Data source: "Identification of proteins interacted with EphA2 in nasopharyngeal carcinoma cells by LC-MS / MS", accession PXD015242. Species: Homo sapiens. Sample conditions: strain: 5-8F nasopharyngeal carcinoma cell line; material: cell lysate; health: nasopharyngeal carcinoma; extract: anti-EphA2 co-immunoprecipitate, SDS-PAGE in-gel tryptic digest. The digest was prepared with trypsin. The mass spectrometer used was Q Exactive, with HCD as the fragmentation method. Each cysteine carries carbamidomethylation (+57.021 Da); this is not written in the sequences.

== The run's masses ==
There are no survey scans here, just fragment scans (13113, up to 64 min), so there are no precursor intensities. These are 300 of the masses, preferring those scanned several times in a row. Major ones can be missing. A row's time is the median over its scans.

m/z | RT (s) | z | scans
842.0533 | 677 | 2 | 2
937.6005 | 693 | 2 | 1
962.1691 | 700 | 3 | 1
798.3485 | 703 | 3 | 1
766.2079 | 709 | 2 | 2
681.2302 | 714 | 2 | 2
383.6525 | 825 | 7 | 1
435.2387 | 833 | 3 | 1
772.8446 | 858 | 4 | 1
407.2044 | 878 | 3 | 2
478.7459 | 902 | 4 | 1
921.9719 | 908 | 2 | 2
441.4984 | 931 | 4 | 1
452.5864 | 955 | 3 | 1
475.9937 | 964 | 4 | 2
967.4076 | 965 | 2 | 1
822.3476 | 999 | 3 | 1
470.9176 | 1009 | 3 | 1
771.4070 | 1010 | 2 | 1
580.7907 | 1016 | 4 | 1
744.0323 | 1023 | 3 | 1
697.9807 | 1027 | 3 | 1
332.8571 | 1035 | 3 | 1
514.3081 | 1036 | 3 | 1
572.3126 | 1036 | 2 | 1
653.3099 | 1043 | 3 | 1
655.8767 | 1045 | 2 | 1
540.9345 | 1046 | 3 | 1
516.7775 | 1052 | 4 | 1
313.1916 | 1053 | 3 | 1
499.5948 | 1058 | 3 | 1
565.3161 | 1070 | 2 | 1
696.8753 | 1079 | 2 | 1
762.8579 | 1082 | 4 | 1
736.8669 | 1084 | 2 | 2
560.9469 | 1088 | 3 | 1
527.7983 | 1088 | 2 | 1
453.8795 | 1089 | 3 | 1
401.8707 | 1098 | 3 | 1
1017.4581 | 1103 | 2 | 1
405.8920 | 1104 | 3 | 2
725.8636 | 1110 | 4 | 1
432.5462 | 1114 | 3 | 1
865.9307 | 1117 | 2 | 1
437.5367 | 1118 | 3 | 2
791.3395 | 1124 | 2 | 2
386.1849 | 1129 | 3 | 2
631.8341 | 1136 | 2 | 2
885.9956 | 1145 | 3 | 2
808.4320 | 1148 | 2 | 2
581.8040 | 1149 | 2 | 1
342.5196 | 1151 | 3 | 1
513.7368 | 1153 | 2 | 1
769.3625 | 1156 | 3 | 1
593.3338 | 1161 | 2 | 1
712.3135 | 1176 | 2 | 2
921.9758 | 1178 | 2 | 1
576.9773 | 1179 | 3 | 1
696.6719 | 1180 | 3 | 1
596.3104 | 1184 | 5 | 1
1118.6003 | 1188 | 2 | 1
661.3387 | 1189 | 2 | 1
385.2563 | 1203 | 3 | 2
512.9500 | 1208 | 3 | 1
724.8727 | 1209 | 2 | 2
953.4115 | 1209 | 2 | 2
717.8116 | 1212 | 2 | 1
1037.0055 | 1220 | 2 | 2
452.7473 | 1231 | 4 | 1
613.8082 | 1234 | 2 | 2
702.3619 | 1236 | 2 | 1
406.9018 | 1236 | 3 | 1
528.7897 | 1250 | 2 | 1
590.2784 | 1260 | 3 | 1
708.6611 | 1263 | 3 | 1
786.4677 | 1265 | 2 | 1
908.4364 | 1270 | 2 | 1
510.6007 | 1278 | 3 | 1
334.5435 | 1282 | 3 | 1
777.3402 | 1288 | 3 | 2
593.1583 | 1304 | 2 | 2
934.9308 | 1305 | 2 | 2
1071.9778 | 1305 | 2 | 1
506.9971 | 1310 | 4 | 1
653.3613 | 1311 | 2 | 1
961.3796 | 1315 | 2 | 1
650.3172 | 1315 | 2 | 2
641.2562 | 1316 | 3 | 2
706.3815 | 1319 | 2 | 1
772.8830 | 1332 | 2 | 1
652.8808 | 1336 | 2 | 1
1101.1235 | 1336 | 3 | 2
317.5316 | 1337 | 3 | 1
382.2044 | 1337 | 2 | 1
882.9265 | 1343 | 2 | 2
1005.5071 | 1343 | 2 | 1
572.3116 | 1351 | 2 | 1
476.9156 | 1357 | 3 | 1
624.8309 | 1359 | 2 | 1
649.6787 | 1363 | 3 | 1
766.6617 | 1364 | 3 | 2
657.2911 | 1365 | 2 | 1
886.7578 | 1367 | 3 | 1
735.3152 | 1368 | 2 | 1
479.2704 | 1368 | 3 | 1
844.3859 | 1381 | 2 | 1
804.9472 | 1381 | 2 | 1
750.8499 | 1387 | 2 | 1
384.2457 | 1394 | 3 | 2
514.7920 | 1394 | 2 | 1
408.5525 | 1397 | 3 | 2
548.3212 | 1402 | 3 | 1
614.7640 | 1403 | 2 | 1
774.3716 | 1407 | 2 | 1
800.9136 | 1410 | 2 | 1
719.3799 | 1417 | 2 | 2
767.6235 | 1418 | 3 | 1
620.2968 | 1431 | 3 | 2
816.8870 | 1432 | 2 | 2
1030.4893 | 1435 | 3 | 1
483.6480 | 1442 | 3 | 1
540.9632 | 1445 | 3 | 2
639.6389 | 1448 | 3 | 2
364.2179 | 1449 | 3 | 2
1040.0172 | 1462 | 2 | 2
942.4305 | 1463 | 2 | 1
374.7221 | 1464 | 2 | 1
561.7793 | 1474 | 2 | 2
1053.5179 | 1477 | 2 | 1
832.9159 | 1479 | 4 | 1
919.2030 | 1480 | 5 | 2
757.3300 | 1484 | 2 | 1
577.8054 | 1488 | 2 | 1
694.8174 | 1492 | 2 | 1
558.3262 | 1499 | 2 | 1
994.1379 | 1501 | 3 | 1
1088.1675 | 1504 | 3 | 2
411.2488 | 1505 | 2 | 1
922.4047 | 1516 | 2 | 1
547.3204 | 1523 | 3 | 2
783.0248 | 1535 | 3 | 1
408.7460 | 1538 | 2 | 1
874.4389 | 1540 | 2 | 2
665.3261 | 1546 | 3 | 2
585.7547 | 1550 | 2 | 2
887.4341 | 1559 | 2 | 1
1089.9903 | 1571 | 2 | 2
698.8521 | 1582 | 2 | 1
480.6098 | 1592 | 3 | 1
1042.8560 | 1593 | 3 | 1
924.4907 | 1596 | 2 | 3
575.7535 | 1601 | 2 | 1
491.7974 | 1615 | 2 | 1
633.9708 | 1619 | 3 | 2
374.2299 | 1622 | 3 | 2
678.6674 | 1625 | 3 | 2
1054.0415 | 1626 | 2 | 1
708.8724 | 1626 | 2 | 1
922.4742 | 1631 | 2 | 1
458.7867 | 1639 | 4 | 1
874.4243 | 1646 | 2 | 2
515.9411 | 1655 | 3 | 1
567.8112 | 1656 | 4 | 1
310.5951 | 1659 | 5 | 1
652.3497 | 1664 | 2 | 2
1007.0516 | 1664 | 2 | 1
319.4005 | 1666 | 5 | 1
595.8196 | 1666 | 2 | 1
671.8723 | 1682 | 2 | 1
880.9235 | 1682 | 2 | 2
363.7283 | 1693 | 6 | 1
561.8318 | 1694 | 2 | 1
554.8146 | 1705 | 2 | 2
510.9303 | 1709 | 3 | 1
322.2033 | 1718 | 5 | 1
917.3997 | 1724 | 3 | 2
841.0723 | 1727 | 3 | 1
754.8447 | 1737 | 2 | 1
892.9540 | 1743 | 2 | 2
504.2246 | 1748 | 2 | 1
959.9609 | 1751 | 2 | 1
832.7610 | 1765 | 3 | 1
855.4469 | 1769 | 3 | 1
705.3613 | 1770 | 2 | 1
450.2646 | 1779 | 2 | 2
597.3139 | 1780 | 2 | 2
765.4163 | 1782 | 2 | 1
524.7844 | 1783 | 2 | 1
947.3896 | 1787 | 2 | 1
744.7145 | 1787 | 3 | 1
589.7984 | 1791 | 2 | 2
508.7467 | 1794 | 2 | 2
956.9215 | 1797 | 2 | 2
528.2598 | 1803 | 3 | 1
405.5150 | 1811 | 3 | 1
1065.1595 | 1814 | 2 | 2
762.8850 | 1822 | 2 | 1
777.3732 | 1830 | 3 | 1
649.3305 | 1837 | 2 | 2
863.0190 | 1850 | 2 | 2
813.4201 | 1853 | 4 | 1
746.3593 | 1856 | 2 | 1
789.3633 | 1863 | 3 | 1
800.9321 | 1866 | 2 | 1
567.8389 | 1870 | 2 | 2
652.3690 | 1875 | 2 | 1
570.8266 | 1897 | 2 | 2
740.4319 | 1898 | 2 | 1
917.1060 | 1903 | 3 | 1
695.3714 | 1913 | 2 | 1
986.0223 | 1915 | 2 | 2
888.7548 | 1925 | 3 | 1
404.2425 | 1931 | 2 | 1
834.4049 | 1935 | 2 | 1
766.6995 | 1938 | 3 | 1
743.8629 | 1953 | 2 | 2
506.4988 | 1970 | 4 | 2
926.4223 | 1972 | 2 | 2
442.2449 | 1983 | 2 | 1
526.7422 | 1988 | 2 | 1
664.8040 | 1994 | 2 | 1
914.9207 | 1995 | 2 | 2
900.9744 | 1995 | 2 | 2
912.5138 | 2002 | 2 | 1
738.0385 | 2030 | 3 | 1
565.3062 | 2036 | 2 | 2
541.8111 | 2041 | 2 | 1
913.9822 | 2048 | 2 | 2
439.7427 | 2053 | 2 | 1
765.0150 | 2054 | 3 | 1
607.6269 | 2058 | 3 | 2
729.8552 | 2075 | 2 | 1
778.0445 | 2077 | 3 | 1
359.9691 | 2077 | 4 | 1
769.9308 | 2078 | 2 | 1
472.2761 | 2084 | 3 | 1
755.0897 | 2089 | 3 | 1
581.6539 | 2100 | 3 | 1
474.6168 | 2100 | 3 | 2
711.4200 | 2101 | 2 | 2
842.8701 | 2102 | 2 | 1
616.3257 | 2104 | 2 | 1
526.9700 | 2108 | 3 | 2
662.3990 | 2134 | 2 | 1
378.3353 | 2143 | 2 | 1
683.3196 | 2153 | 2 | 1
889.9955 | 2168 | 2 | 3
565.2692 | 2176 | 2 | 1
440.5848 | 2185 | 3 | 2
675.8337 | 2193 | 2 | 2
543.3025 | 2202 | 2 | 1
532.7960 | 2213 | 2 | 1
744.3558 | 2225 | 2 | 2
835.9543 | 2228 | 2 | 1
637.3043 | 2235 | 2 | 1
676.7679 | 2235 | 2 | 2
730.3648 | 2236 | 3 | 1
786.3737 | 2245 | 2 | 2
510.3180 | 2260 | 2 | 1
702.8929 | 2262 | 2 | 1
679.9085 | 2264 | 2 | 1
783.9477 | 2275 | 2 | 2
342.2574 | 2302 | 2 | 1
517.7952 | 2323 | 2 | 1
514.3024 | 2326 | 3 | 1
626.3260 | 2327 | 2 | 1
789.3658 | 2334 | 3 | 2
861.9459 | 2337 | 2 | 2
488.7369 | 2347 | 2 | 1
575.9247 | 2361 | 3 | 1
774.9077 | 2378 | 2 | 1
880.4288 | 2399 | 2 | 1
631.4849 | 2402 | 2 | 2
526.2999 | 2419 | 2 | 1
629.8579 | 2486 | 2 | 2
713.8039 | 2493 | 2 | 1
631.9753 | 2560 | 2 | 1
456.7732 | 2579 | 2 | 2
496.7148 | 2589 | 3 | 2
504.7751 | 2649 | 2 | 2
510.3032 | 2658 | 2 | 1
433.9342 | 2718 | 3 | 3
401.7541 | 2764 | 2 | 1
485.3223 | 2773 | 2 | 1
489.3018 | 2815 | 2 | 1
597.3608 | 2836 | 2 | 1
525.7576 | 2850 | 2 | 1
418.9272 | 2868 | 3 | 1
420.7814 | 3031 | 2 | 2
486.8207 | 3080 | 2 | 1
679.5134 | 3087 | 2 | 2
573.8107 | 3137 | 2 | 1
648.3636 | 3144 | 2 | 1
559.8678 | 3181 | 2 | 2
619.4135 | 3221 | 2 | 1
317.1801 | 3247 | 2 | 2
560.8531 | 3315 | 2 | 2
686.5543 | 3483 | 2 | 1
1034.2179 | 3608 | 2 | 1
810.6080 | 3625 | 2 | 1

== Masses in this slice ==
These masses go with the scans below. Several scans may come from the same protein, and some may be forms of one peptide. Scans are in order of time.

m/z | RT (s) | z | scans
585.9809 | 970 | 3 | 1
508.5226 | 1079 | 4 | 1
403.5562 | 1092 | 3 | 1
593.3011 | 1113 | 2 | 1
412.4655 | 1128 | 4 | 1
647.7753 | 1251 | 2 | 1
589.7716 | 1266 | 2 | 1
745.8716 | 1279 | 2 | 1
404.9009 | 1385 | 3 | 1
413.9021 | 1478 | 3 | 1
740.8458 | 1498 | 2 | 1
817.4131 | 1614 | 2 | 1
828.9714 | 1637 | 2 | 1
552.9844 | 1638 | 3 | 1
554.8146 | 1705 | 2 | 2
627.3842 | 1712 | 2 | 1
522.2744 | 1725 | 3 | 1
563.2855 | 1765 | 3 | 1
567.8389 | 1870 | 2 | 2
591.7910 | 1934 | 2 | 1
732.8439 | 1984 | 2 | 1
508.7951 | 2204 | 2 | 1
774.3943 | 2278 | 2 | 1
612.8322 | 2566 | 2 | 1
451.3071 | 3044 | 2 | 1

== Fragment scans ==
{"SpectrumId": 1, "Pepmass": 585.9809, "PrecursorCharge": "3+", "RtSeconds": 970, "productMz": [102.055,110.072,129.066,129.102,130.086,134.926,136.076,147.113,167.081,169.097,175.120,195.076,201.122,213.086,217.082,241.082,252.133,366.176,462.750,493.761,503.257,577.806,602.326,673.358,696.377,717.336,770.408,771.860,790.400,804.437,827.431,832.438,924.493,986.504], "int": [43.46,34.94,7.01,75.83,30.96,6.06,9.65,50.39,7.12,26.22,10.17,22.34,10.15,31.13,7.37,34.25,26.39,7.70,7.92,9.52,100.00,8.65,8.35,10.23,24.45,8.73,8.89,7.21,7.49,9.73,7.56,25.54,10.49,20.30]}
Assignment: DLHARPAAPGPAVPSSGR, probability 0.90
Source protein: Microtubule cross-linking factor 1 (MTCL1, Q9Y4B5)
Ions assigned: 110.072 -> imm. H, 169.097 -> int(PA), 175.120 -> y1, 201.122 -> a2, 252.133 -> y5(2+), 366.176 -> b3, 462.750 -> y10(2+), 493.761 -> b10(2+), 503.257 -> y5, 577.806 -> b12(2+), 602.326 -> y6, 673.358 -> y7, 770.408 -> y8, 827.431 -> y9, 832.438 -> b8, 924.493 -> y10, 986.504 -> b10

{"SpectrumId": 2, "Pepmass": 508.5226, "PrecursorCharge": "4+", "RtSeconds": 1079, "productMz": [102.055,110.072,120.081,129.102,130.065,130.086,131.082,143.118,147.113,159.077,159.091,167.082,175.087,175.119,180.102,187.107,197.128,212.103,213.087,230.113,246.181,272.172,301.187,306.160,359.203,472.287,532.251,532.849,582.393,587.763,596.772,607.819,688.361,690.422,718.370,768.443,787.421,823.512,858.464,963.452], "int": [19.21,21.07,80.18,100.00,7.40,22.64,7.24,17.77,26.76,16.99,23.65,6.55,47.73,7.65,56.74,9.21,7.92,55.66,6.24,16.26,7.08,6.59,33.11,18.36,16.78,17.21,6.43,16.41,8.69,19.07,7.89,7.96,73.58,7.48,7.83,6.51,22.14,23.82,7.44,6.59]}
Assignment: LM[Oxidation]EDM[Oxidation]DTVIKPRPQVVK, probability 0.90
Source protein: Calmodulin-regulated spectrin-associated protein 2 (CAMSAP2, Q08AD1)
Ions assigned: 102.055 -> imm. E, 129.102 -> y1-18, 130.086 -> y1-17, 147.113 -> y1, 197.128 -> b2-64, 246.181 -> y2, 532.849 -> y9(2+), 582.393 -> y10(2+), 690.422 -> y12(2+), 823.512 -> y7

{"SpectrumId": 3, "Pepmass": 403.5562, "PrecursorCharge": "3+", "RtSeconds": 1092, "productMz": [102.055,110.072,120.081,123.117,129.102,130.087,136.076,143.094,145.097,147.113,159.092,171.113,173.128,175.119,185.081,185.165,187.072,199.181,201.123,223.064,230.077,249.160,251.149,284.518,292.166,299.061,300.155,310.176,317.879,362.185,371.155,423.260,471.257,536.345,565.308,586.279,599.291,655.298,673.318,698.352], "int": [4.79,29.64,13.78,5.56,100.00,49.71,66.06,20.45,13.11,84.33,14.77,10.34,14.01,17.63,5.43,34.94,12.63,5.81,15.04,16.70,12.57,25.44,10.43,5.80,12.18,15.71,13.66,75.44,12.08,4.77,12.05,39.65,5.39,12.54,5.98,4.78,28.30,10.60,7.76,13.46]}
Assignment: LKNDDSLLYK, probability 0.99
Source protein: Chromodomain-helicase-DNA-binding protein 1 (CHD1, O14646) (or a close relative)
Ions assigned: 129.102 -> y1-18, 130.087 -> y1-17, 136.076 -> imm. Y, 147.113 -> y1, 173.128 -> int(SL-28), 201.123 -> int(SL), 230.077 -> int(ND), 292.166 -> y2-18, 310.176 -> y2, 423.260 -> y3, 471.257 -> b4, 536.345 -> y4, 586.279 -> b5, 655.298 -> b6-18, 673.318 -> b6

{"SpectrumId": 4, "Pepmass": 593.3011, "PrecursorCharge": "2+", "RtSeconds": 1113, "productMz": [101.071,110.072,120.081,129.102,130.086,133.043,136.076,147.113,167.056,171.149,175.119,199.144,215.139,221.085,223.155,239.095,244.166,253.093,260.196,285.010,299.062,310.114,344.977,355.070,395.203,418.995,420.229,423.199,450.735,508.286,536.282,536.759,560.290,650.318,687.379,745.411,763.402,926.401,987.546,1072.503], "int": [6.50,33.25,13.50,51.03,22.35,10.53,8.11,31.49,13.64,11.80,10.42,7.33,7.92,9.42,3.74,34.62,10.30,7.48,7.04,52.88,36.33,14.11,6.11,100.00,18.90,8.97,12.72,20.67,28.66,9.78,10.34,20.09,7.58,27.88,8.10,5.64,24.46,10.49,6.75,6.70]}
Assignment: IGDHITECLK, probability 0.99
Source protein: Chromodomain-helicase-DNA-binding protein 1 (CHD1, O14646)
Ions assigned: 110.072 -> imm. H, 129.102 -> y1-18, 130.086 -> y1-17, 133.043 -> imm. C(cam), 147.113 -> y1, 260.196 -> y2, 310.114 -> int(GDH), 395.203 -> a4, 420.229 -> y3, 423.199 -> b4, 450.735 -> y7(2+), 508.286 -> a5, 536.282 -> b5, 536.759 -> y9(2+), 650.318 -> y5, 763.402 -> y6, 926.401 -> b8, 1072.503 -> y9

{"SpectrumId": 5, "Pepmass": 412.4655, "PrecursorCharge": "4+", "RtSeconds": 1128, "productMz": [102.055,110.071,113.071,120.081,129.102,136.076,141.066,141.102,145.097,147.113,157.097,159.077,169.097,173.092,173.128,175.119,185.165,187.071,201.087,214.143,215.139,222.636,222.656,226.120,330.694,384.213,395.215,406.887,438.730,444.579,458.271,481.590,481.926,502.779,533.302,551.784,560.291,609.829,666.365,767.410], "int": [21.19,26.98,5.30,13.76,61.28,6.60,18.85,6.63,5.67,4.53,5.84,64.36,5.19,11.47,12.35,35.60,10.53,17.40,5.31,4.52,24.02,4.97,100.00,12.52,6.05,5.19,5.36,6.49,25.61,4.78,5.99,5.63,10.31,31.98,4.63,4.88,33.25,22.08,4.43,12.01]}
Assignment: DAELVDKSETDLRR, probability 0.99
Source protein: Chromodomain-helicase-DNA-binding protein 1 (CHD1, O14646)
Ions assigned: 102.055 -> imm. E, 159.077 -> a2, 173.092 -> int(AE-28), 175.119 -> y1, 187.071 -> b2, 201.087 -> int(AE), 214.143 -> y3-17(2+), 222.656 -> y3(2+), 330.694 -> y5(2+), 395.215 -> y6(2+), 406.887 -> y10(3+), 438.730 -> y7(2+), 444.579 -> y11(3+), 502.779 -> y8(2+), 551.784 -> y9-17(2+), 560.291 -> y9(2+), 609.829 -> y10(2+), 666.365 -> y11(2+)

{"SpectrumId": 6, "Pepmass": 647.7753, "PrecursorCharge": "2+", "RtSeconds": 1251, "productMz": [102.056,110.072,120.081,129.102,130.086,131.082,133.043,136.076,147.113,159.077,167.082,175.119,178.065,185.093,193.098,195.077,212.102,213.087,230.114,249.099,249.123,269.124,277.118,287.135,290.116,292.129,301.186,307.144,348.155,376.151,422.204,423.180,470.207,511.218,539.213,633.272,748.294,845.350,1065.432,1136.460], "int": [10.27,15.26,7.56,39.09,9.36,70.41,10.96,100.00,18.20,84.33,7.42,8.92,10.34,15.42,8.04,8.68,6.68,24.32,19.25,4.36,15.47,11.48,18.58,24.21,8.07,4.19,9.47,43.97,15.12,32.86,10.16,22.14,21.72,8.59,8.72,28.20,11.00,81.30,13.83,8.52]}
Assignment: SAAGYPDYYCK, probability 0.99
Source protein: Chromodomain-helicase-DNA-binding protein 1 (CHD1, O14646)
Ions assigned: 129.102 -> y1-18, 130.086 -> y1-17, 131.082 -> a2, 133.043 -> imm. C(cam), 136.076 -> imm. Y, 147.113 -> y1, 159.077 -> b2, 185.093 -> int(PD-28), 212.102 -> b3-18, 213.087 -> int(PD), 230.114 -> b3, 269.124 -> b4-18, 287.135 -> b4, 290.116 -> y2-17, 292.129 -> int(AGY), 307.144 -> y2, 376.151 -> int(YPD), 423.180 -> y6(2+), 470.207 -> y3, 539.213 -> int(YPDY), 633.272 -> y4, 748.294 -> y5, 845.350 -> y6, 1065.432 -> y8, 1136.460 -> y9

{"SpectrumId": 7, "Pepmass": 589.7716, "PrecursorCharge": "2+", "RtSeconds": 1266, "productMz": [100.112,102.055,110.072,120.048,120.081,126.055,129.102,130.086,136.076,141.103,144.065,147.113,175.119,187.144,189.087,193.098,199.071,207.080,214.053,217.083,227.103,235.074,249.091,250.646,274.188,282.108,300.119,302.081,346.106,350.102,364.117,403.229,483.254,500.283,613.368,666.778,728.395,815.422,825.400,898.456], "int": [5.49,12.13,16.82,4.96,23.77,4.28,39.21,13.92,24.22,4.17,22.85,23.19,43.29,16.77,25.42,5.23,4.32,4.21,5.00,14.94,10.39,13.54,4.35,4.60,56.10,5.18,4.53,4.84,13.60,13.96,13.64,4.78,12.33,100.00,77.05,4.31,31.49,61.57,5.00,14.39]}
Assignment: DTM[Oxidation]SDLPEVR, probability 0.99
Source protein: DNA (cytosine-5)-methyltransferase 1 (DNMT1, P26358)
Ions assigned: 102.055 -> imm. E, 175.119 -> y1, 189.087 -> a2, 199.071 -> b2-18, 207.080 -> int(M[Oxidation]S-28), 217.083 -> b2, 227.103 -> int(PE), 235.074 -> int(M[Oxidation]S), 249.091 -> int(TM[Oxidation]), 274.188 -> y2, 300.119 -> b3-64, 346.106 -> b3-18, 350.102 -> int(M[Oxidation]SD), 364.117 -> b3, 403.229 -> y3, 483.254 -> y4-17, 500.283 -> y4, 613.368 -> y5, 728.395 -> y6, 815.422 -> y7

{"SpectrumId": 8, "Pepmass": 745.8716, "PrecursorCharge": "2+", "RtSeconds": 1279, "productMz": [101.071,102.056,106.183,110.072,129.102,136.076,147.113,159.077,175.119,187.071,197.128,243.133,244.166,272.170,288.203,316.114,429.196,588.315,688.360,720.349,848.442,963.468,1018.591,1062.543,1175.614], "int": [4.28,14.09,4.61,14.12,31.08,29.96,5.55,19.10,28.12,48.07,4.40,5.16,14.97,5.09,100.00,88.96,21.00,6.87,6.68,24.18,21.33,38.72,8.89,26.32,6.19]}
Relative to scan 5, this peptide measures about 156.10 Da lighter. The peaks in common include that scan's b2 and y1. Shifted by that mass, divided by the ion's charge: scan 5's y11(2+) to 588.315 (y10(2+) here).
Assignment: DAELVDKSETDLR, probability 0.99
Source protein: Chromodomain-helicase-DNA-binding protein 1 (CHD1, O14646)
Ions assigned: 102.056 -> imm. E, 159.077 -> a2, 175.119 -> y1, 187.071 -> b2, 243.133 -> int(EL), 288.203 -> y2, 316.114 -> b3, 429.196 -> b4, 588.315 -> y10(2+), 688.360 -> y12(2+), 720.349 -> y6, 848.442 -> y7, 963.468 -> y8, 1062.543 -> y9, 1175.614 -> y10

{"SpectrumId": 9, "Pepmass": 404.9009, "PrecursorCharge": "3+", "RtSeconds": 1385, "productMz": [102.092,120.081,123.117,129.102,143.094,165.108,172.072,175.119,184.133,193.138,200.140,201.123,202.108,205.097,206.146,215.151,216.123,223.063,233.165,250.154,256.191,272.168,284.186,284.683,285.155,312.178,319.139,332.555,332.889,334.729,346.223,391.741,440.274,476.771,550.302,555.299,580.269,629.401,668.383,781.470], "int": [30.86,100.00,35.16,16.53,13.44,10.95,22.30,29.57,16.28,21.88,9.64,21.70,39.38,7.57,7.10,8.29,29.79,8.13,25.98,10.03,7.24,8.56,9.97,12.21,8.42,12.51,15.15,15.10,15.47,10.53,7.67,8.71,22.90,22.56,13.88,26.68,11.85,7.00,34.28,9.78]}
Assignment: LFGNILDKHR, probability 0.99
Source protein: DNA (cytosine-5)-methyltransferase 1 (DNMT1, P26358)
Ions assigned: 120.081 -> imm. F, 172.072 -> int(GN), 175.119 -> y1, 205.097 -> int(FG), 233.165 -> a2, 285.155 -> int(GNI), 312.178 -> y2, 319.139 -> int(FGN), 440.274 -> y3, 476.771 -> y8(2+), 550.302 -> y9(2+), 555.299 -> y4, 668.383 -> y5, 781.470 -> y6

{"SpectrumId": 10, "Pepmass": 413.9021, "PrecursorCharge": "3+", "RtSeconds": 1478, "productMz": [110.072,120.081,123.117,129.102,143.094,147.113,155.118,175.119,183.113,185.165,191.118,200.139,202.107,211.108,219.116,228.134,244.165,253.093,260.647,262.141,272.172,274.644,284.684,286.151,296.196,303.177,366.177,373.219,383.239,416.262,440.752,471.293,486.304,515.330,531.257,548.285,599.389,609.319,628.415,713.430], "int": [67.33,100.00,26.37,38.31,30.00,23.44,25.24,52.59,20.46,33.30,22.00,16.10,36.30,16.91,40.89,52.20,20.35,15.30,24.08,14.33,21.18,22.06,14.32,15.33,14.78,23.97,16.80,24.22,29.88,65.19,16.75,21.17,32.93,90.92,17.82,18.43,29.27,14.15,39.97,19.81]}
Assignment: M[Oxidation]VLDHLVIQR, probability 0.99
Source protein: Chromodomain-helicase-DNA-binding protein 1 (CHD1, O14646) (or a close relative)
Ions assigned: 110.072 -> imm. H, 175.119 -> y1, 183.113 -> b2-64, 219.116 -> a2, 286.151 -> y2-17, 296.196 -> b3-64, 303.177 -> y2, 366.177 -> int(LDH), 383.239 -> y6(2+), 416.262 -> y3, 440.752 -> y7(2+), 515.330 -> y4, 548.285 -> b5-64, 628.415 -> y5

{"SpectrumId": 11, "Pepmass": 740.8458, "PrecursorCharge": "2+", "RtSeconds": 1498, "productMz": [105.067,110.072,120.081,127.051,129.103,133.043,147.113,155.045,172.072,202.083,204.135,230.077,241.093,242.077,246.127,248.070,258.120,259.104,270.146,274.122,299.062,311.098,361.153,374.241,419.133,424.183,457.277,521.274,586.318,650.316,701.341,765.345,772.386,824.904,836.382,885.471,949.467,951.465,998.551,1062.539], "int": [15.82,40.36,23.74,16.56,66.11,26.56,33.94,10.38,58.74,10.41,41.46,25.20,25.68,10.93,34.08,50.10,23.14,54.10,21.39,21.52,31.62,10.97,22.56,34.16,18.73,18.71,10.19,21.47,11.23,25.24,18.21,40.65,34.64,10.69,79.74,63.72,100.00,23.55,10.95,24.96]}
Assignment: GNSCILADEM[Oxidation]GLGK, probability 0.99
Source protein: Chromodomain-helicase-DNA-binding protein 1 (CHD1, O14646)
Ions assigned: 129.103 -> y1-18, 133.043 -> imm. C(cam), 147.113 -> y1, 155.045 -> b2-17, 172.072 -> b2, 202.083 -> int(NS), 204.135 -> y2, 241.093 -> b3-18, 242.077 -> b3-17, 246.127 -> int(CI-28), 248.070 -> int(SC), 259.104 -> b3, 274.122 -> int(CI), 361.153 -> int(SCI), 374.241 -> y4, 419.133 -> b4, 457.277 -> y5-64, 521.274 -> y5, 586.318 -> y6-64, 650.316 -> y6, 765.345 -> y7, 772.386 -> y8-64, 836.382 -> y8, 885.471 -> y9-64, 949.467 -> y9, 998.551 -> y10-64, 1062.539 -> y10

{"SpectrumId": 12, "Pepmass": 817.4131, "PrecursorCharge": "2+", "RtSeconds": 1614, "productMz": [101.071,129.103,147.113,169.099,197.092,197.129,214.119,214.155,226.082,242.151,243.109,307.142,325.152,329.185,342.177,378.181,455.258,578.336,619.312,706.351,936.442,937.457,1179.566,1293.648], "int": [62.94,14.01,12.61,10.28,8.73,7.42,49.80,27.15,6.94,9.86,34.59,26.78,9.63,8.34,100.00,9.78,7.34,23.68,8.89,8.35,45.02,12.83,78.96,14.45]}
Assignment: VNQIGSVTESLQACK, probability 0.65; or VNQIGSVTESIQACK, probability 0.35
I/L variants: identical fragment masses.
Source protein: Alpha-enolase (ENO1, P06733) (or a close relative)
Ions assigned, assuming the first: 101.071 -> imm. Q, 129.103 -> y1-18, 147.113 -> y1, 197.092 -> b2-17, 214.119 -> b2, 214.155 -> int(QI-28), 242.151 -> int(QI), 243.109 -> int(NQ), 307.142 -> y2, 325.152 -> b3-17, 342.177 -> b3, 378.181 -> y3, 455.258 -> b4, 619.312 -> y5, 706.351 -> y6, 936.442 -> y8, 1179.566 -> y11

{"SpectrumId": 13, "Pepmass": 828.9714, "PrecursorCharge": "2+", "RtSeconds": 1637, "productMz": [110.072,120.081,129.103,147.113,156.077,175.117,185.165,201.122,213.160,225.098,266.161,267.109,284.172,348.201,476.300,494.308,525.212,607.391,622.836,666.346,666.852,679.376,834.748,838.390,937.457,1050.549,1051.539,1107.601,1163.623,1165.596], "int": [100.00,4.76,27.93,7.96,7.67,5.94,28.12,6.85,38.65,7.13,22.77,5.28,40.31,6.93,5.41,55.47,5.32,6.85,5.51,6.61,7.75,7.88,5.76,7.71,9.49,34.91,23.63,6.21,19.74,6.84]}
Assignment: LVISHEEELIPLHK, probability 0.99
Source protein: Chromodomain-helicase-DNA-binding protein 1 (CHD1, O14646)
Ions assigned: 110.072 -> imm. H, 129.103 -> y1-18, 147.113 -> y1, 185.165 -> a2, 201.122 -> int(IS), 213.160 -> b2, 225.098 -> int(SH), 266.161 -> y2-18, 267.109 -> int(HE), 284.172 -> y2, 348.201 -> int(PLH), 476.300 -> y4-18, 494.308 -> y4, 607.391 -> y5, 622.836 -> y10(2+), 666.346 -> y11(2+), 666.852 -> y11(2+) iso1, 679.376 -> b6, 937.457 -> b8, 1050.549 -> b9, 1107.601 -> y9, 1163.623 -> b10

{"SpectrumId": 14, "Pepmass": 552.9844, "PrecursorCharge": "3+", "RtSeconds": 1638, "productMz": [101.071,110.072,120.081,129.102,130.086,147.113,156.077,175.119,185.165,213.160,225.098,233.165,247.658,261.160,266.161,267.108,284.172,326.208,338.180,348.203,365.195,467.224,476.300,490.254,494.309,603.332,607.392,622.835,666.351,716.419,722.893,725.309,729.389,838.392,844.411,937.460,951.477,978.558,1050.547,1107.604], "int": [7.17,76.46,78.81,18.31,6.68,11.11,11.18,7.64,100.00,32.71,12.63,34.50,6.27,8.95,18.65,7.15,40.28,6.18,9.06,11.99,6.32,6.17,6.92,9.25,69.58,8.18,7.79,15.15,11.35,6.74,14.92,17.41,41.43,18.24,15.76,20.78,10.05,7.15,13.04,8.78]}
The same neutral mass as scan 13, at another charge and at about the same time. Shared peaks include scan 13's b9, y1, y2, y4, y5, y9, y10(2+) and y11(2+).
Assignment: LVISHEEELIPLHK, probability 0.99
Source protein: Chromodomain-helicase-DNA-binding protein 1 (CHD1, O14646)
Ions assigned: 110.072 -> imm. H, 129.102 -> y1-18, 130.086 -> y1-17, 147.113 -> y1, 185.165 -> a2, 213.160 -> b2, 225.098 -> int(SH), 247.658 -> y4(2+), 266.161 -> y2-18, 267.108 -> int(HE), 284.172 -> y2, 338.180 -> int(ISH), 348.203 -> int(PLH), 467.224 -> int(ISHE), 476.300 -> y4-18, 494.309 -> y4, 607.392 -> y5, 622.835 -> y10(2+), 666.351 -> y11(2+), 722.893 -> y12(2+), 937.460 -> b8, 978.558 -> y8, 1050.547 -> b9, 1107.604 -> y9

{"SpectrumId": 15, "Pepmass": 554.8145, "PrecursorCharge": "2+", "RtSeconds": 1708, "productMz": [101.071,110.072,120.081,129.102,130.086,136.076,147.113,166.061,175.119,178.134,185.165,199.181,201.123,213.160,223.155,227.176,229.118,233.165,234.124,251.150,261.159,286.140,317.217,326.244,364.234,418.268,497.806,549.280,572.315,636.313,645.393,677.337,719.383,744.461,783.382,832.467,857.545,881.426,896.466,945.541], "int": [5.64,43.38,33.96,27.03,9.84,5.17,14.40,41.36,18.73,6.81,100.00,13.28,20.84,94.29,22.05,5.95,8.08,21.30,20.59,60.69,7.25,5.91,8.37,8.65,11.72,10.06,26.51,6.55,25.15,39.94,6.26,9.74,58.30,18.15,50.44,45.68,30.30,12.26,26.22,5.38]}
Assignment: VLIFSQM[Oxidation]VR, probability 0.99
Source protein: Chromodomain-helicase-DNA-binding protein 1 (CHD1, O14646) (or a close relative)
Ions assigned: 101.071 -> imm. Q, 120.081 -> imm. F, 175.119 -> y1, 185.165 -> a2, 213.160 -> b2, 326.244 -> b3, 549.280 -> y4, 572.315 -> y5-64, 636.313 -> y5, 719.383 -> y6-64, 783.382 -> y6, 832.467 -> y7-64, 896.466 -> y7
Likely interfering peptide: IHLVNLTGLK, 2+, precursor 554.35. Ions: 147.113 -> y1, 251.150 -> b2, 317.217 -> y3, 364.234 -> b3, 418.268 -> y4, 645.393 -> y6, 744.461 -> y7, 857.545 -> y8

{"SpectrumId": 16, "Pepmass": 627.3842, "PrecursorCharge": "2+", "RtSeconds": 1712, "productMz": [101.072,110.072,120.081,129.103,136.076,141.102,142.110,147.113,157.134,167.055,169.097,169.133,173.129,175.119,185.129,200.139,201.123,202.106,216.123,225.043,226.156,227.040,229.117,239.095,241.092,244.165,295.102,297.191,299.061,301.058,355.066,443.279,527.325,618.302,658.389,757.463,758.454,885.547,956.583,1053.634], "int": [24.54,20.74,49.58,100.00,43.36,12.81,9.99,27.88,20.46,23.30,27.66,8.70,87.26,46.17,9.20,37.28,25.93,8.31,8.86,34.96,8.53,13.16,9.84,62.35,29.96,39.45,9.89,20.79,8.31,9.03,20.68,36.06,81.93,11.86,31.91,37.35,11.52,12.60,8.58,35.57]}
Assignment: SLPAKVEQILR, probability 0.99
Source protein: Chromodomain-helicase-DNA-binding protein 1 (CHD1, O14646) (or a close relative)
Ions assigned: 101.072 -> imm. Q, 173.129 -> a2, 175.119 -> y1, 201.123 -> b2, 297.191 -> int(PAK), 443.279 -> y7(2+), 527.325 -> y9(2+), 658.389 -> y5, 757.463 -> y6, 885.547 -> y7, 956.583 -> y8, 1053.634 -> y9

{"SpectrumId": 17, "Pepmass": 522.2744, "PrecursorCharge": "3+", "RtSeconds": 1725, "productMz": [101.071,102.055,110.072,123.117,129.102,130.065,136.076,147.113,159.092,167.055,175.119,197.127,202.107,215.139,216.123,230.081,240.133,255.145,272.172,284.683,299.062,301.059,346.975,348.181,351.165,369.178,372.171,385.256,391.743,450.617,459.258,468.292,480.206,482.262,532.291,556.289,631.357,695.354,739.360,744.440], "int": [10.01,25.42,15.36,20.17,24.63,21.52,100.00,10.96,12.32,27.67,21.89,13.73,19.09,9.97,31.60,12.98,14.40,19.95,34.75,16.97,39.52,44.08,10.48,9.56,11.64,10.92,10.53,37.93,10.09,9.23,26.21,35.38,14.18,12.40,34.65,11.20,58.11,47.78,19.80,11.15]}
Assignment: QKELEEIYM[Oxidation]LPR, probability 0.90
Source protein: Chromodomain-helicase-DNA-binding protein 1 (CHD1, O14646) (or a close relative)
Ions assigned: 101.071 -> a1, 102.055 -> imm. E, 136.076 -> imm. Y, 175.119 -> y1, 240.133 -> b2-17, 255.145 -> y2-17, 272.172 -> y2, 348.181 -> y5(2+), 369.178 -> b3-17, 385.256 -> y3, 468.292 -> y4-64, 482.262 -> b4-17, 532.291 -> y4, 631.357 -> y5-64, 695.354 -> y5, 739.360 -> b6-18, 744.440 -> y6-64

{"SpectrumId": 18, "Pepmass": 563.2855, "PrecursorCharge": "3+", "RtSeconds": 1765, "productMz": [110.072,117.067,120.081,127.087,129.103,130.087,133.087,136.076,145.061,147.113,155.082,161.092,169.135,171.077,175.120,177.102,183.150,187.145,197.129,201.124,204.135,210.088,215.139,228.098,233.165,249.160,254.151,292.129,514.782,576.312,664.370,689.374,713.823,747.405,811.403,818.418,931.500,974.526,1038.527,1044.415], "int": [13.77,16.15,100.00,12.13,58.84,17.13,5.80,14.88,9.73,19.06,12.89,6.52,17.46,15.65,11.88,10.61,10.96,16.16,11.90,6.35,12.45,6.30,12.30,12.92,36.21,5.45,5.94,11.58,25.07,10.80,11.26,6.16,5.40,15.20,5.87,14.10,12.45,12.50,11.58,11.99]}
Assignment: GSTSGFLNIM[Oxidation]M[Oxidation]ELKK, probability 0.90
Source protein: Chromodomain-helicase-DNA-binding protein 1 (CHD1, O14646)
Ions assigned: 117.067 -> a2, 120.081 -> imm. F, 129.103 -> y1-18, 130.087 -> y1-17, 145.061 -> b2, 147.113 -> y1, 228.098 -> b3-18, 292.129 -> int(SGF), 576.312 -> y9(2+), 664.370 -> y5, 747.405 -> y6-64, 811.403 -> y6, 1038.527 -> y8

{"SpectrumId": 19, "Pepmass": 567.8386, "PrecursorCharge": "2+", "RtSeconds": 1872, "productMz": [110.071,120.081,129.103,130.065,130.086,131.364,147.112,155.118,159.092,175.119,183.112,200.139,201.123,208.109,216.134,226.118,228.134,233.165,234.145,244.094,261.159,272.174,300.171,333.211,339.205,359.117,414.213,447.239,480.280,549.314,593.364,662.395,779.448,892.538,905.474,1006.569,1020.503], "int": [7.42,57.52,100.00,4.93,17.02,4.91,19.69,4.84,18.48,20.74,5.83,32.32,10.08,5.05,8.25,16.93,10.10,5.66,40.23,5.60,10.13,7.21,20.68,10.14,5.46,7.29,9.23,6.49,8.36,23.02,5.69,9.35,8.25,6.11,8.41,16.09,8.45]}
Assignment: KNLWIFVSK, probability 0.99
Source protein: Chromodomain-helicase-DNA-binding protein 1 (CHD1, O14646)
Ions assigned: 120.081 -> imm. F, 129.103 -> y1-18, 130.086 -> y1-17, 147.112 -> y1, 159.092 -> imm. W, 200.139 -> int(NL-28), 216.134 -> y2-18, 226.118 -> b2-17, 228.134 -> int(NL), 233.165 -> int(IF-28), 234.145 -> y2, 261.159 -> int(IF), 272.174 -> int(LW-28), 300.171 -> int(LW), 333.211 -> y3, 339.205 -> b3-17, 414.213 -> int(NLW), 447.239 -> int(WIF), 480.280 -> y4, 593.364 -> y5, 779.448 -> y6, 892.538 -> y7, 1006.569 -> y8

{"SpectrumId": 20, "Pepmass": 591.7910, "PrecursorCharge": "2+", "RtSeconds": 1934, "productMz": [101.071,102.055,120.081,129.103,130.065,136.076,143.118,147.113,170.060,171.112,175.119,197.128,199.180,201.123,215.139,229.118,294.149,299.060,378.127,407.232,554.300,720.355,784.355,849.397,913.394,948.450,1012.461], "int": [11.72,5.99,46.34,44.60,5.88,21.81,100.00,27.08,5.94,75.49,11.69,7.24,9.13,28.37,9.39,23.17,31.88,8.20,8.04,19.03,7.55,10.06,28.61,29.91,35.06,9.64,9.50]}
Assignment: GLVEDDFLM[Oxidation]K, probability 0.99
Source protein: Myotubularin-related protein 5 (SBF1, O95248)
Ions assigned: 102.055 -> imm. E, 120.081 -> imm. F, 129.103 -> y1-18, 143.118 -> a2, 147.113 -> y1, 171.112 -> b2, 201.123 -> int(VE-28), 229.118 -> int(VE), 294.149 -> y2, 378.127 -> int(DDF), 407.232 -> y3, 554.300 -> y4, 720.355 -> y6-64, 784.355 -> y6, 849.397 -> y7-64, 913.394 -> y7, 1012.461 -> y8

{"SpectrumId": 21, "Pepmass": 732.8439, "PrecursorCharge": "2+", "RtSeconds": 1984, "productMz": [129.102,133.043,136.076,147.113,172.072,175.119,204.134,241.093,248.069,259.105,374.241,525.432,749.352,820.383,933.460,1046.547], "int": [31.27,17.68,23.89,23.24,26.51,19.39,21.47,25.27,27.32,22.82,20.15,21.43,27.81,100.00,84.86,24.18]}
Against scan 11, this peptide measures about 16.00 Da lighter. Shared peaks include that scan's b2, b3, y1, y2 and y4. Moved by the same mass: scan 11's y7 to 749.352, y8 to 820.383, y9 to 933.460, y10 to 1046.547.
Assignment: GNSCILADEMGLGK, probability 0.99
Source protein: Chromodomain-helicase-DNA-binding protein 1 (CHD1, O14646)
Ions assigned: 129.102 -> y1-18, 133.043 -> imm. C(cam), 147.113 -> y1, 172.072 -> b2, 204.134 -> y2, 241.093 -> b3-18, 248.069 -> int(SC), 259.105 -> b3, 374.241 -> y4, 749.352 -> y7, 820.383 -> y8, 933.460 -> y9, 1046.547 -> y10

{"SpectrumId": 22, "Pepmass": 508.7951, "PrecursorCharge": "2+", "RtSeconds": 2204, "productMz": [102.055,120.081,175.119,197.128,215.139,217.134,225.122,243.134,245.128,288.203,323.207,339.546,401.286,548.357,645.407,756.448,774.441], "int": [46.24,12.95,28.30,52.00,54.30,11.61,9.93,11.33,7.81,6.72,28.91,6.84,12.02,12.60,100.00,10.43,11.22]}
Assignment: ELEPFLLR, probability 0.99
Source protein: Chromodomain-helicase-DNA-binding protein 1 (CHD1, O14646)
Ions assigned: 102.055 -> a1, 120.081 -> imm. F, 175.119 -> y1, 215.139 -> a2, 217.134 -> int(PF-28), 225.122 -> b2-18, 243.134 -> b2, 245.128 -> int(PF), 288.203 -> y2, 323.207 -> y5(2+), 401.286 -> y3, 548.357 -> y4, 645.407 -> y5

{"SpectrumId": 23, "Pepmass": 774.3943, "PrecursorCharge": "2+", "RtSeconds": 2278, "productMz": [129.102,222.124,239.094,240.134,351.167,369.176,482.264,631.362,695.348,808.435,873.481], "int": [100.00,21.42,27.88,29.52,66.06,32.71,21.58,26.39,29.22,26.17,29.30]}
Assignment: [Gln->pyro-Glu]-QKELEEIYM[Oxidation]LPR, probability 0.90
Source protein: Chromodomain-helicase-DNA-binding protein 1 (CHD1, O14646) (or a close relative)
Ions assigned: 222.124 -> b2-18, 240.134 -> b2, 351.167 -> b3-18, 369.176 -> b3, 482.264 -> b4, 695.348 -> y5, 808.435 -> y6, 873.481 -> y7-64

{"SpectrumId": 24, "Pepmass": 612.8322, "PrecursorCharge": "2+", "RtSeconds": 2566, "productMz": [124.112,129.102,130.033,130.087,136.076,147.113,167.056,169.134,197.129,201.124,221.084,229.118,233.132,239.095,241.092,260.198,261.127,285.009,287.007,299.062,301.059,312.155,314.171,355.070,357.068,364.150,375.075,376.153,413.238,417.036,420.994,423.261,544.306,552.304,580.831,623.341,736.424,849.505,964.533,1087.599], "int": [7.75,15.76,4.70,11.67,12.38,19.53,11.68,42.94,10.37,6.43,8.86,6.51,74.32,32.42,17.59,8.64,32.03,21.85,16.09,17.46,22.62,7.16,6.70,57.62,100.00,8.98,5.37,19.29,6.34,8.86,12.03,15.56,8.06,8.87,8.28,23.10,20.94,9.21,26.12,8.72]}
Assignment: M[Oxidation]LDILAEYLK, probability 0.99
Source protein: Chromodomain-helicase-DNA-binding protein 1 (CHD1, O14646)
Ions assigned: 129.102 -> y1-18, 130.087 -> y1-17, 136.076 -> imm. Y, 147.113 -> y1, 197.129 -> b2-64, 233.132 -> a2, 260.198 -> y2, 261.127 -> b2, 312.155 -> b3-64, 314.171 -> int(LAE), 364.150 -> int(AEY), 376.153 -> b3, 413.238 -> int(DILA), 423.261 -> y3, 552.304 -> y4, 580.831 -> parent-64(2+), 623.341 -> y5, 736.424 -> y6, 849.505 -> y7, 964.533 -> y8

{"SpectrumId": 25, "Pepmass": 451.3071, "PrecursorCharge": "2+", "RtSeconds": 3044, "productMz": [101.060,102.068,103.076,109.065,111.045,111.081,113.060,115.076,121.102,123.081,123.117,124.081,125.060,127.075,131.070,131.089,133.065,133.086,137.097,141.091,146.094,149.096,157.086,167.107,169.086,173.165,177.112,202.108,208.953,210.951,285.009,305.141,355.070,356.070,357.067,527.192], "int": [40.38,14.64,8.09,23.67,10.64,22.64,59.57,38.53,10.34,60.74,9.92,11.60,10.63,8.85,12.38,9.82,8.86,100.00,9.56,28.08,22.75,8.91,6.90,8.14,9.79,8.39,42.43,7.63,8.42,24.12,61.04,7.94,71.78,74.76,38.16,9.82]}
Assignment: no confident match

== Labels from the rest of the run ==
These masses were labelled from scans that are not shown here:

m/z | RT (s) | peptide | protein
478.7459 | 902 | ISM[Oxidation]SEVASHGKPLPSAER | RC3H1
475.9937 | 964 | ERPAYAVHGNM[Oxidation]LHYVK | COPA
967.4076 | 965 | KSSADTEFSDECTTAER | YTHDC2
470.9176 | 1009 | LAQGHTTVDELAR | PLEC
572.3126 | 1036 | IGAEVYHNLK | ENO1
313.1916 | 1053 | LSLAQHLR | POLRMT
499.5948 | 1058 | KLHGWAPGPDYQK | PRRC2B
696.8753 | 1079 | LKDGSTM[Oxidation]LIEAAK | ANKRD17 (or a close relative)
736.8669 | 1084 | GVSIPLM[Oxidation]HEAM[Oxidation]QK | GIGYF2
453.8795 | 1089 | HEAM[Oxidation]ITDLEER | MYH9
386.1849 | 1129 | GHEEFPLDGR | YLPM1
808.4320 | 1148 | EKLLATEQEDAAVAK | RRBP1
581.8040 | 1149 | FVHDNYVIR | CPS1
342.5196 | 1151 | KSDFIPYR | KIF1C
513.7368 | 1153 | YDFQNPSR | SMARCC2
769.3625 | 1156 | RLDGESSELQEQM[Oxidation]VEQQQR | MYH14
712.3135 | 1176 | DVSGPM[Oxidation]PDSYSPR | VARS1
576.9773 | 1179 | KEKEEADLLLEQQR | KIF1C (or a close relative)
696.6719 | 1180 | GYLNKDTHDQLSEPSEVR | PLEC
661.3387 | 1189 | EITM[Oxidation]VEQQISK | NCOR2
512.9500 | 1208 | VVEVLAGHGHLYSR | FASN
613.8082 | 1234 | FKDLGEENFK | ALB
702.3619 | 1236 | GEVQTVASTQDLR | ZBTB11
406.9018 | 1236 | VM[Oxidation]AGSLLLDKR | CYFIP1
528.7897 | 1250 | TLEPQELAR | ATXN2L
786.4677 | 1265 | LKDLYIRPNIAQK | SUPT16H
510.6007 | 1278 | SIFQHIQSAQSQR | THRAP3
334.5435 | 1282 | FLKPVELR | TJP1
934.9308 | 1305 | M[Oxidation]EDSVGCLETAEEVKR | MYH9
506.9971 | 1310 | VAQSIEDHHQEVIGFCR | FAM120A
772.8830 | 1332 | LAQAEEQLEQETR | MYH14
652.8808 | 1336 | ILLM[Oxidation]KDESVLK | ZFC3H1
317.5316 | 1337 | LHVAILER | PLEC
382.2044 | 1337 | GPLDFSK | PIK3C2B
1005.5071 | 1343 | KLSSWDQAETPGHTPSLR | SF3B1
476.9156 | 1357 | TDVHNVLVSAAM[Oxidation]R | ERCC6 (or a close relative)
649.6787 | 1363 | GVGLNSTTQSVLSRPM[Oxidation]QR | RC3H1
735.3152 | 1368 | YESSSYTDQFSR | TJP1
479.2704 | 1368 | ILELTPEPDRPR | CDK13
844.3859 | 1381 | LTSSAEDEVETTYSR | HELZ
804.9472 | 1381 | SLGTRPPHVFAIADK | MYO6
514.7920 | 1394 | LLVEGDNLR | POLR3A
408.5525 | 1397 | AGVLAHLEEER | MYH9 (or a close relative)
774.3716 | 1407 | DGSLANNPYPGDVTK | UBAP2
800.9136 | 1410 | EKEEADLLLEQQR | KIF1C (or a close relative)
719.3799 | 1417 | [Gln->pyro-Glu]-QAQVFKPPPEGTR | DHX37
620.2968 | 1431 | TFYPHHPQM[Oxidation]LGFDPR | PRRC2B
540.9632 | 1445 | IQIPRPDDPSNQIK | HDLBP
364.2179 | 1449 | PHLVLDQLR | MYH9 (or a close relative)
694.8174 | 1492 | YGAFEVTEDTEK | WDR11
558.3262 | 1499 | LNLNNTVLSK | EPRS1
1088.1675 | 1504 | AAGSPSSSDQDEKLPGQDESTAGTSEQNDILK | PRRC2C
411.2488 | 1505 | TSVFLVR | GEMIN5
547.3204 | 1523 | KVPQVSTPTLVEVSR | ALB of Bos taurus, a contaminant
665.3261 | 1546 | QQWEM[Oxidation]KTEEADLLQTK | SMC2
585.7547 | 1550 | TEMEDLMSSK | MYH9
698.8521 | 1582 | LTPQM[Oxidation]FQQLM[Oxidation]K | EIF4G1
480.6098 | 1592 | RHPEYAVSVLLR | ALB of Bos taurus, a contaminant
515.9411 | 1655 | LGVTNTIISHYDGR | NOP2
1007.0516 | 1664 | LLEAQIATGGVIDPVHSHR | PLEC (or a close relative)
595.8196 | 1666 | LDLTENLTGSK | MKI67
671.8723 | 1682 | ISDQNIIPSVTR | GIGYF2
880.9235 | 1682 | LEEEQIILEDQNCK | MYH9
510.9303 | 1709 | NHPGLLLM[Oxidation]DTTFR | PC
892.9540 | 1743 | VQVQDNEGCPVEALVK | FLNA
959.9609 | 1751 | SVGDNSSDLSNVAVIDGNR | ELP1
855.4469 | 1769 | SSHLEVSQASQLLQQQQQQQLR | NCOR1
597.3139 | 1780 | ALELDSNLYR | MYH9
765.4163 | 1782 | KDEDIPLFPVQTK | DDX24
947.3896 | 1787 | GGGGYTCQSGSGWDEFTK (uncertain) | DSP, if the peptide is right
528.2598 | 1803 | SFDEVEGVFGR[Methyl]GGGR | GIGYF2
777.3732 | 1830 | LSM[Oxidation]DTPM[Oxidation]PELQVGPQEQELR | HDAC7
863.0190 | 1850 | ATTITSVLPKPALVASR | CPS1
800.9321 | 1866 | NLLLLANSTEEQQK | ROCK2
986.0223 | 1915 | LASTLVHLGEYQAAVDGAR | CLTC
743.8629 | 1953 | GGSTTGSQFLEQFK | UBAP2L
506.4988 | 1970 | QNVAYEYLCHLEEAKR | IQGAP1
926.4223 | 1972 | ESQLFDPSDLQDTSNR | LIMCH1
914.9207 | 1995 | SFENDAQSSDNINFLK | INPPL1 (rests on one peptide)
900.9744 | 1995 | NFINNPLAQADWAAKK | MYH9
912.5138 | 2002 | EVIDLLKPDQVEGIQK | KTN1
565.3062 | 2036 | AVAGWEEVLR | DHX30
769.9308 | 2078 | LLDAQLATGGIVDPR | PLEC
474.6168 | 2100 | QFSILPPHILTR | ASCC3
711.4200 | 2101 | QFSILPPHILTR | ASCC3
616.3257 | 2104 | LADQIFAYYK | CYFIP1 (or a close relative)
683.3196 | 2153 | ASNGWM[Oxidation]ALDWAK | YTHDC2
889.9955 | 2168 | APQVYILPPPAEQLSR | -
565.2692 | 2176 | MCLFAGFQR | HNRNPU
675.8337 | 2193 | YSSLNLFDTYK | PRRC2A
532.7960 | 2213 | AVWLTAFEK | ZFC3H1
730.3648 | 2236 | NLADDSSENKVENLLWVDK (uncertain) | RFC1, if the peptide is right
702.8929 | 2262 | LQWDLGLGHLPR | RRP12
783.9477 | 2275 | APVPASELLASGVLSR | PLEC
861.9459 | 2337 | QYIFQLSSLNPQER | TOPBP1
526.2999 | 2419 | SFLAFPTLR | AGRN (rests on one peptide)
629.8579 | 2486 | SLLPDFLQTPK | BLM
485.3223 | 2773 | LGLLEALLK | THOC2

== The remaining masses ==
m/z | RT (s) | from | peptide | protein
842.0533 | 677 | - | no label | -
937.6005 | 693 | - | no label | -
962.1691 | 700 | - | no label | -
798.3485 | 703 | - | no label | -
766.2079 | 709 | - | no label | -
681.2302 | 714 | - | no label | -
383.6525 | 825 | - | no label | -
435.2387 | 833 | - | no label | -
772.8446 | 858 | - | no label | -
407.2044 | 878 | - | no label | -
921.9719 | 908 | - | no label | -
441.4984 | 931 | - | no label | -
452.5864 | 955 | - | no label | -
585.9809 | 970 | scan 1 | DLHARPAAPGPAVPSSGR | MTCL1
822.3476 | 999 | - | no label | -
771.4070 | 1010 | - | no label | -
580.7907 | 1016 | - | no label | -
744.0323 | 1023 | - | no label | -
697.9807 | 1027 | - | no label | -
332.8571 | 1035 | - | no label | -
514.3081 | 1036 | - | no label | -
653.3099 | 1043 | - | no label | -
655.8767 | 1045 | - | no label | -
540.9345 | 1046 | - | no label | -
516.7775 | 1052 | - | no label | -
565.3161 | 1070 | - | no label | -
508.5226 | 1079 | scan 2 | LM[Oxidation]EDM[Oxidation]DTVIKPRPQVVK | CAMSAP2
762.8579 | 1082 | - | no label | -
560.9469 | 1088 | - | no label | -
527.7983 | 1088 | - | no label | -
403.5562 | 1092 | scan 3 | LKNDDSLLYK | CHD1 (or a close relative)
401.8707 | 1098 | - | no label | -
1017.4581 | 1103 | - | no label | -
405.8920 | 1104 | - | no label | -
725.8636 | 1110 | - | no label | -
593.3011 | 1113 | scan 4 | IGDHITECLK | CHD1
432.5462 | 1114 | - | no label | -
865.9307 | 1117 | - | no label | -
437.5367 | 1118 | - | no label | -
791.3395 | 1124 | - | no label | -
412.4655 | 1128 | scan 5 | DAELVDKSETDLRR | CHD1
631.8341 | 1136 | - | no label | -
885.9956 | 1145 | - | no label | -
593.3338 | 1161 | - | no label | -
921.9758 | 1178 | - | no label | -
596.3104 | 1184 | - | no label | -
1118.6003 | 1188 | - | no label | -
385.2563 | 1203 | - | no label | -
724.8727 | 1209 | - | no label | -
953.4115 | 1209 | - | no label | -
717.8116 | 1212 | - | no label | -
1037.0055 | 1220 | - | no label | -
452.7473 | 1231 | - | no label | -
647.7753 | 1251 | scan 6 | SAAGYPDYYCK | CHD1
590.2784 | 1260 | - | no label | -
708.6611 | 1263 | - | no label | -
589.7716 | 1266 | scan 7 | DTM[Oxidation]SDLPEVR | DNMT1
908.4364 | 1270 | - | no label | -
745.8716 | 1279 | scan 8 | DAELVDKSETDLR | CHD1
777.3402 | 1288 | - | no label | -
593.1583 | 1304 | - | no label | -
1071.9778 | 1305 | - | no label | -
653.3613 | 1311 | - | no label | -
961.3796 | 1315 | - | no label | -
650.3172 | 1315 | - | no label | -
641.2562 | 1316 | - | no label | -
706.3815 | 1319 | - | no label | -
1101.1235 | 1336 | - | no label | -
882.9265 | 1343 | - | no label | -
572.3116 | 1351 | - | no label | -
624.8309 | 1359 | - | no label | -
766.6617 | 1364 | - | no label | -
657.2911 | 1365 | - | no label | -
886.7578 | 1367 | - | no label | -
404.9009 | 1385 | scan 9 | LFGNILDKHR | DNMT1
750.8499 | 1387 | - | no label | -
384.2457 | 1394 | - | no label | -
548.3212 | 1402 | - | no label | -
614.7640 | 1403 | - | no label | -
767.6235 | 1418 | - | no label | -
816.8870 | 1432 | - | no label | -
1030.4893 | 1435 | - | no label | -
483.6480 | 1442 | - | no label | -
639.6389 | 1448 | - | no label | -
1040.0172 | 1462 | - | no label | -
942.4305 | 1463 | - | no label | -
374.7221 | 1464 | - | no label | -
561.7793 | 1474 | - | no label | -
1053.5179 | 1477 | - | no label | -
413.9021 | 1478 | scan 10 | M[Oxidation]VLDHLVIQR | CHD1 (or a close relative)
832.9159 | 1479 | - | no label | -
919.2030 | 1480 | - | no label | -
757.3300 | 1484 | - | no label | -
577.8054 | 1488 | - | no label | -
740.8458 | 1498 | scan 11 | GNSCILADEM[Oxidation]GLGK | CHD1
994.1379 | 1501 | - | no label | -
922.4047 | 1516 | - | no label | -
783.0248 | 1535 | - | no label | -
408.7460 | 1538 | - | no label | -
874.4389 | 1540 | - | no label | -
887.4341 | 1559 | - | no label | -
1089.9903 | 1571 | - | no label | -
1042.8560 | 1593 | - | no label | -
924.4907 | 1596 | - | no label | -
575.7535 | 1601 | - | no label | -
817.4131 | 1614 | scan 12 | VNQIGSVTESLQACK (I or L uncertain) | ENO1 (or a close relative)
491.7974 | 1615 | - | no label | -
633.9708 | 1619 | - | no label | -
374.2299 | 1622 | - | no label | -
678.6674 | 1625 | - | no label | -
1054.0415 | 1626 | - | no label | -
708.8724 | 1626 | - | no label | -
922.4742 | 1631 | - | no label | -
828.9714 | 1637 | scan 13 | LVISHEEELIPLHK | CHD1
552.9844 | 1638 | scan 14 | LVISHEEELIPLHK | CHD1
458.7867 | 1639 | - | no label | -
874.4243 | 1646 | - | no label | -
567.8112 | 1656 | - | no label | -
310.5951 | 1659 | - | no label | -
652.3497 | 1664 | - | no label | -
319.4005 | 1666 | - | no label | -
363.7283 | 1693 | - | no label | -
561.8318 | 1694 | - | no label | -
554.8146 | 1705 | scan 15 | VLIFSQM[Oxidation]VR | CHD1 (or a close relative)
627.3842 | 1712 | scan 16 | SLPAKVEQILR | CHD1 (or a close relative)
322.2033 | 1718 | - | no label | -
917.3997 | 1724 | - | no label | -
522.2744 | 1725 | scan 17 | QKELEEIYM[Oxidation]LPR | CHD1 (or a close relative)
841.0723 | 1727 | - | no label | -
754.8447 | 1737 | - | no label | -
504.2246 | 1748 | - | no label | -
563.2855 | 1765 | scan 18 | GSTSGFLNIM[Oxidation]M[Oxidation]ELKK | CHD1
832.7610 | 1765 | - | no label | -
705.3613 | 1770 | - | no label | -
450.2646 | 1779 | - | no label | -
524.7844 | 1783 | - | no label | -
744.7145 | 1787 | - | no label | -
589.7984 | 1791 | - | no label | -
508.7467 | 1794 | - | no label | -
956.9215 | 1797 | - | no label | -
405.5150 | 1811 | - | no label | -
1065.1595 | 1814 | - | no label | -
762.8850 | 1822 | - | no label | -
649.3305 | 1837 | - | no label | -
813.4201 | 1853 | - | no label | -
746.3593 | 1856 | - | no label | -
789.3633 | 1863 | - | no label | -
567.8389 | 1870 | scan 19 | KNLWIFVSK | CHD1
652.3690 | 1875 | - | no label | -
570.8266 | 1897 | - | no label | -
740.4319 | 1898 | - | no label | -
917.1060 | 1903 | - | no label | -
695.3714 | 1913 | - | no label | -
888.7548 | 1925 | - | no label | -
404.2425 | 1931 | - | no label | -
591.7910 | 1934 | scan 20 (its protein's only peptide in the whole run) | GLVEDDFLM[Oxidation]K | SBF1 (rests on one peptide)
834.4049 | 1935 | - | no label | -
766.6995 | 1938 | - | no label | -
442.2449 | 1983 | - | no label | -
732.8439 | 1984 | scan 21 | GNSCILADEMGLGK | CHD1
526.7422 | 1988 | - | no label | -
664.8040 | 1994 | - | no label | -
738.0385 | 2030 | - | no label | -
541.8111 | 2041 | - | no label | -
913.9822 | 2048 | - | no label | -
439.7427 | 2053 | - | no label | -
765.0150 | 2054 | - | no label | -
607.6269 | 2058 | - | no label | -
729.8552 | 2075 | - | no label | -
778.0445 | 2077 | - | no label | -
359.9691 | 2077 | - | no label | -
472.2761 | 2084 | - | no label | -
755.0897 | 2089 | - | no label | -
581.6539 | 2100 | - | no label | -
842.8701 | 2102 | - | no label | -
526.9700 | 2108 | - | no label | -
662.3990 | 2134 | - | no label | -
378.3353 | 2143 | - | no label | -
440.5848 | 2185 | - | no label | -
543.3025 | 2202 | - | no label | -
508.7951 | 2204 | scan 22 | ELEPFLLR | CHD1
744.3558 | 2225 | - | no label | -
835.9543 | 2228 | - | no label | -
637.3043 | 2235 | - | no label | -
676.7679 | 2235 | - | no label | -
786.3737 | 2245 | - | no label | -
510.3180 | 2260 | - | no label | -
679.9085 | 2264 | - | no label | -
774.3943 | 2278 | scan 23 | [Gln->pyro-Glu]-QKELEEIYM[Oxidation]LPR | CHD1 (or a close relative)
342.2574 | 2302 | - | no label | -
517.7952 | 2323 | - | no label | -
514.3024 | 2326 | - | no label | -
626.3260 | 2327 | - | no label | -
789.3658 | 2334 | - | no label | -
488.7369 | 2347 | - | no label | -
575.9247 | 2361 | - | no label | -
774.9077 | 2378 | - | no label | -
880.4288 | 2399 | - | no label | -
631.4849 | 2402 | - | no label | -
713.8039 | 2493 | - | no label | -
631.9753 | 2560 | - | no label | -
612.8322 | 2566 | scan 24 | M[Oxidation]LDILAEYLK | CHD1
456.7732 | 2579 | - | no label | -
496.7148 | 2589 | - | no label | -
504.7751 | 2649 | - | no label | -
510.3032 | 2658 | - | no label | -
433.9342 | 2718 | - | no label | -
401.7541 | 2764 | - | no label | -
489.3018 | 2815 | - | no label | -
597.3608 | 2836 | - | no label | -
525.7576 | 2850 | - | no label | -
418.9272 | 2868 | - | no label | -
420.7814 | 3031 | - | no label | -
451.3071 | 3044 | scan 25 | no label | -
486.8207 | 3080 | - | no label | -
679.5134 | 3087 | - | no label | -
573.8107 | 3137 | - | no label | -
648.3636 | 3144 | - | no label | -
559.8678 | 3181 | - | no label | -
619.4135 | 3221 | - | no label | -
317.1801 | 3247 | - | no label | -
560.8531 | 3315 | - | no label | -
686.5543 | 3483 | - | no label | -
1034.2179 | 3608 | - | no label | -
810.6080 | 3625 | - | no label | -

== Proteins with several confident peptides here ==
- Scans 3, 4, 5, 6, 8, 10, 11, 13, 14, 15, 16, 17, 18, 19, 21, 22, 23 and 24: 15 peptides of Chromodomain-helicase-DNA-binding protein 1 (CHD1, O14646). These scans cover residues 402-412, 499-512, 619-628, 689-696, 705-715, 743-757, 807-825, 930-939, 1061-1072, 1154-1167, 1213-1226, 1454-1463 and 1476-1484 of its 1710 residues. 5 of the peptides could also come from a close relative.
- Scans 7 and 9: 2 peptides of DNA (cytosine-5)-methyltransferase 1 (DNMT1, P26358). These scans cover residues 1369-1378 and 1565-1574 of its 1616 residues.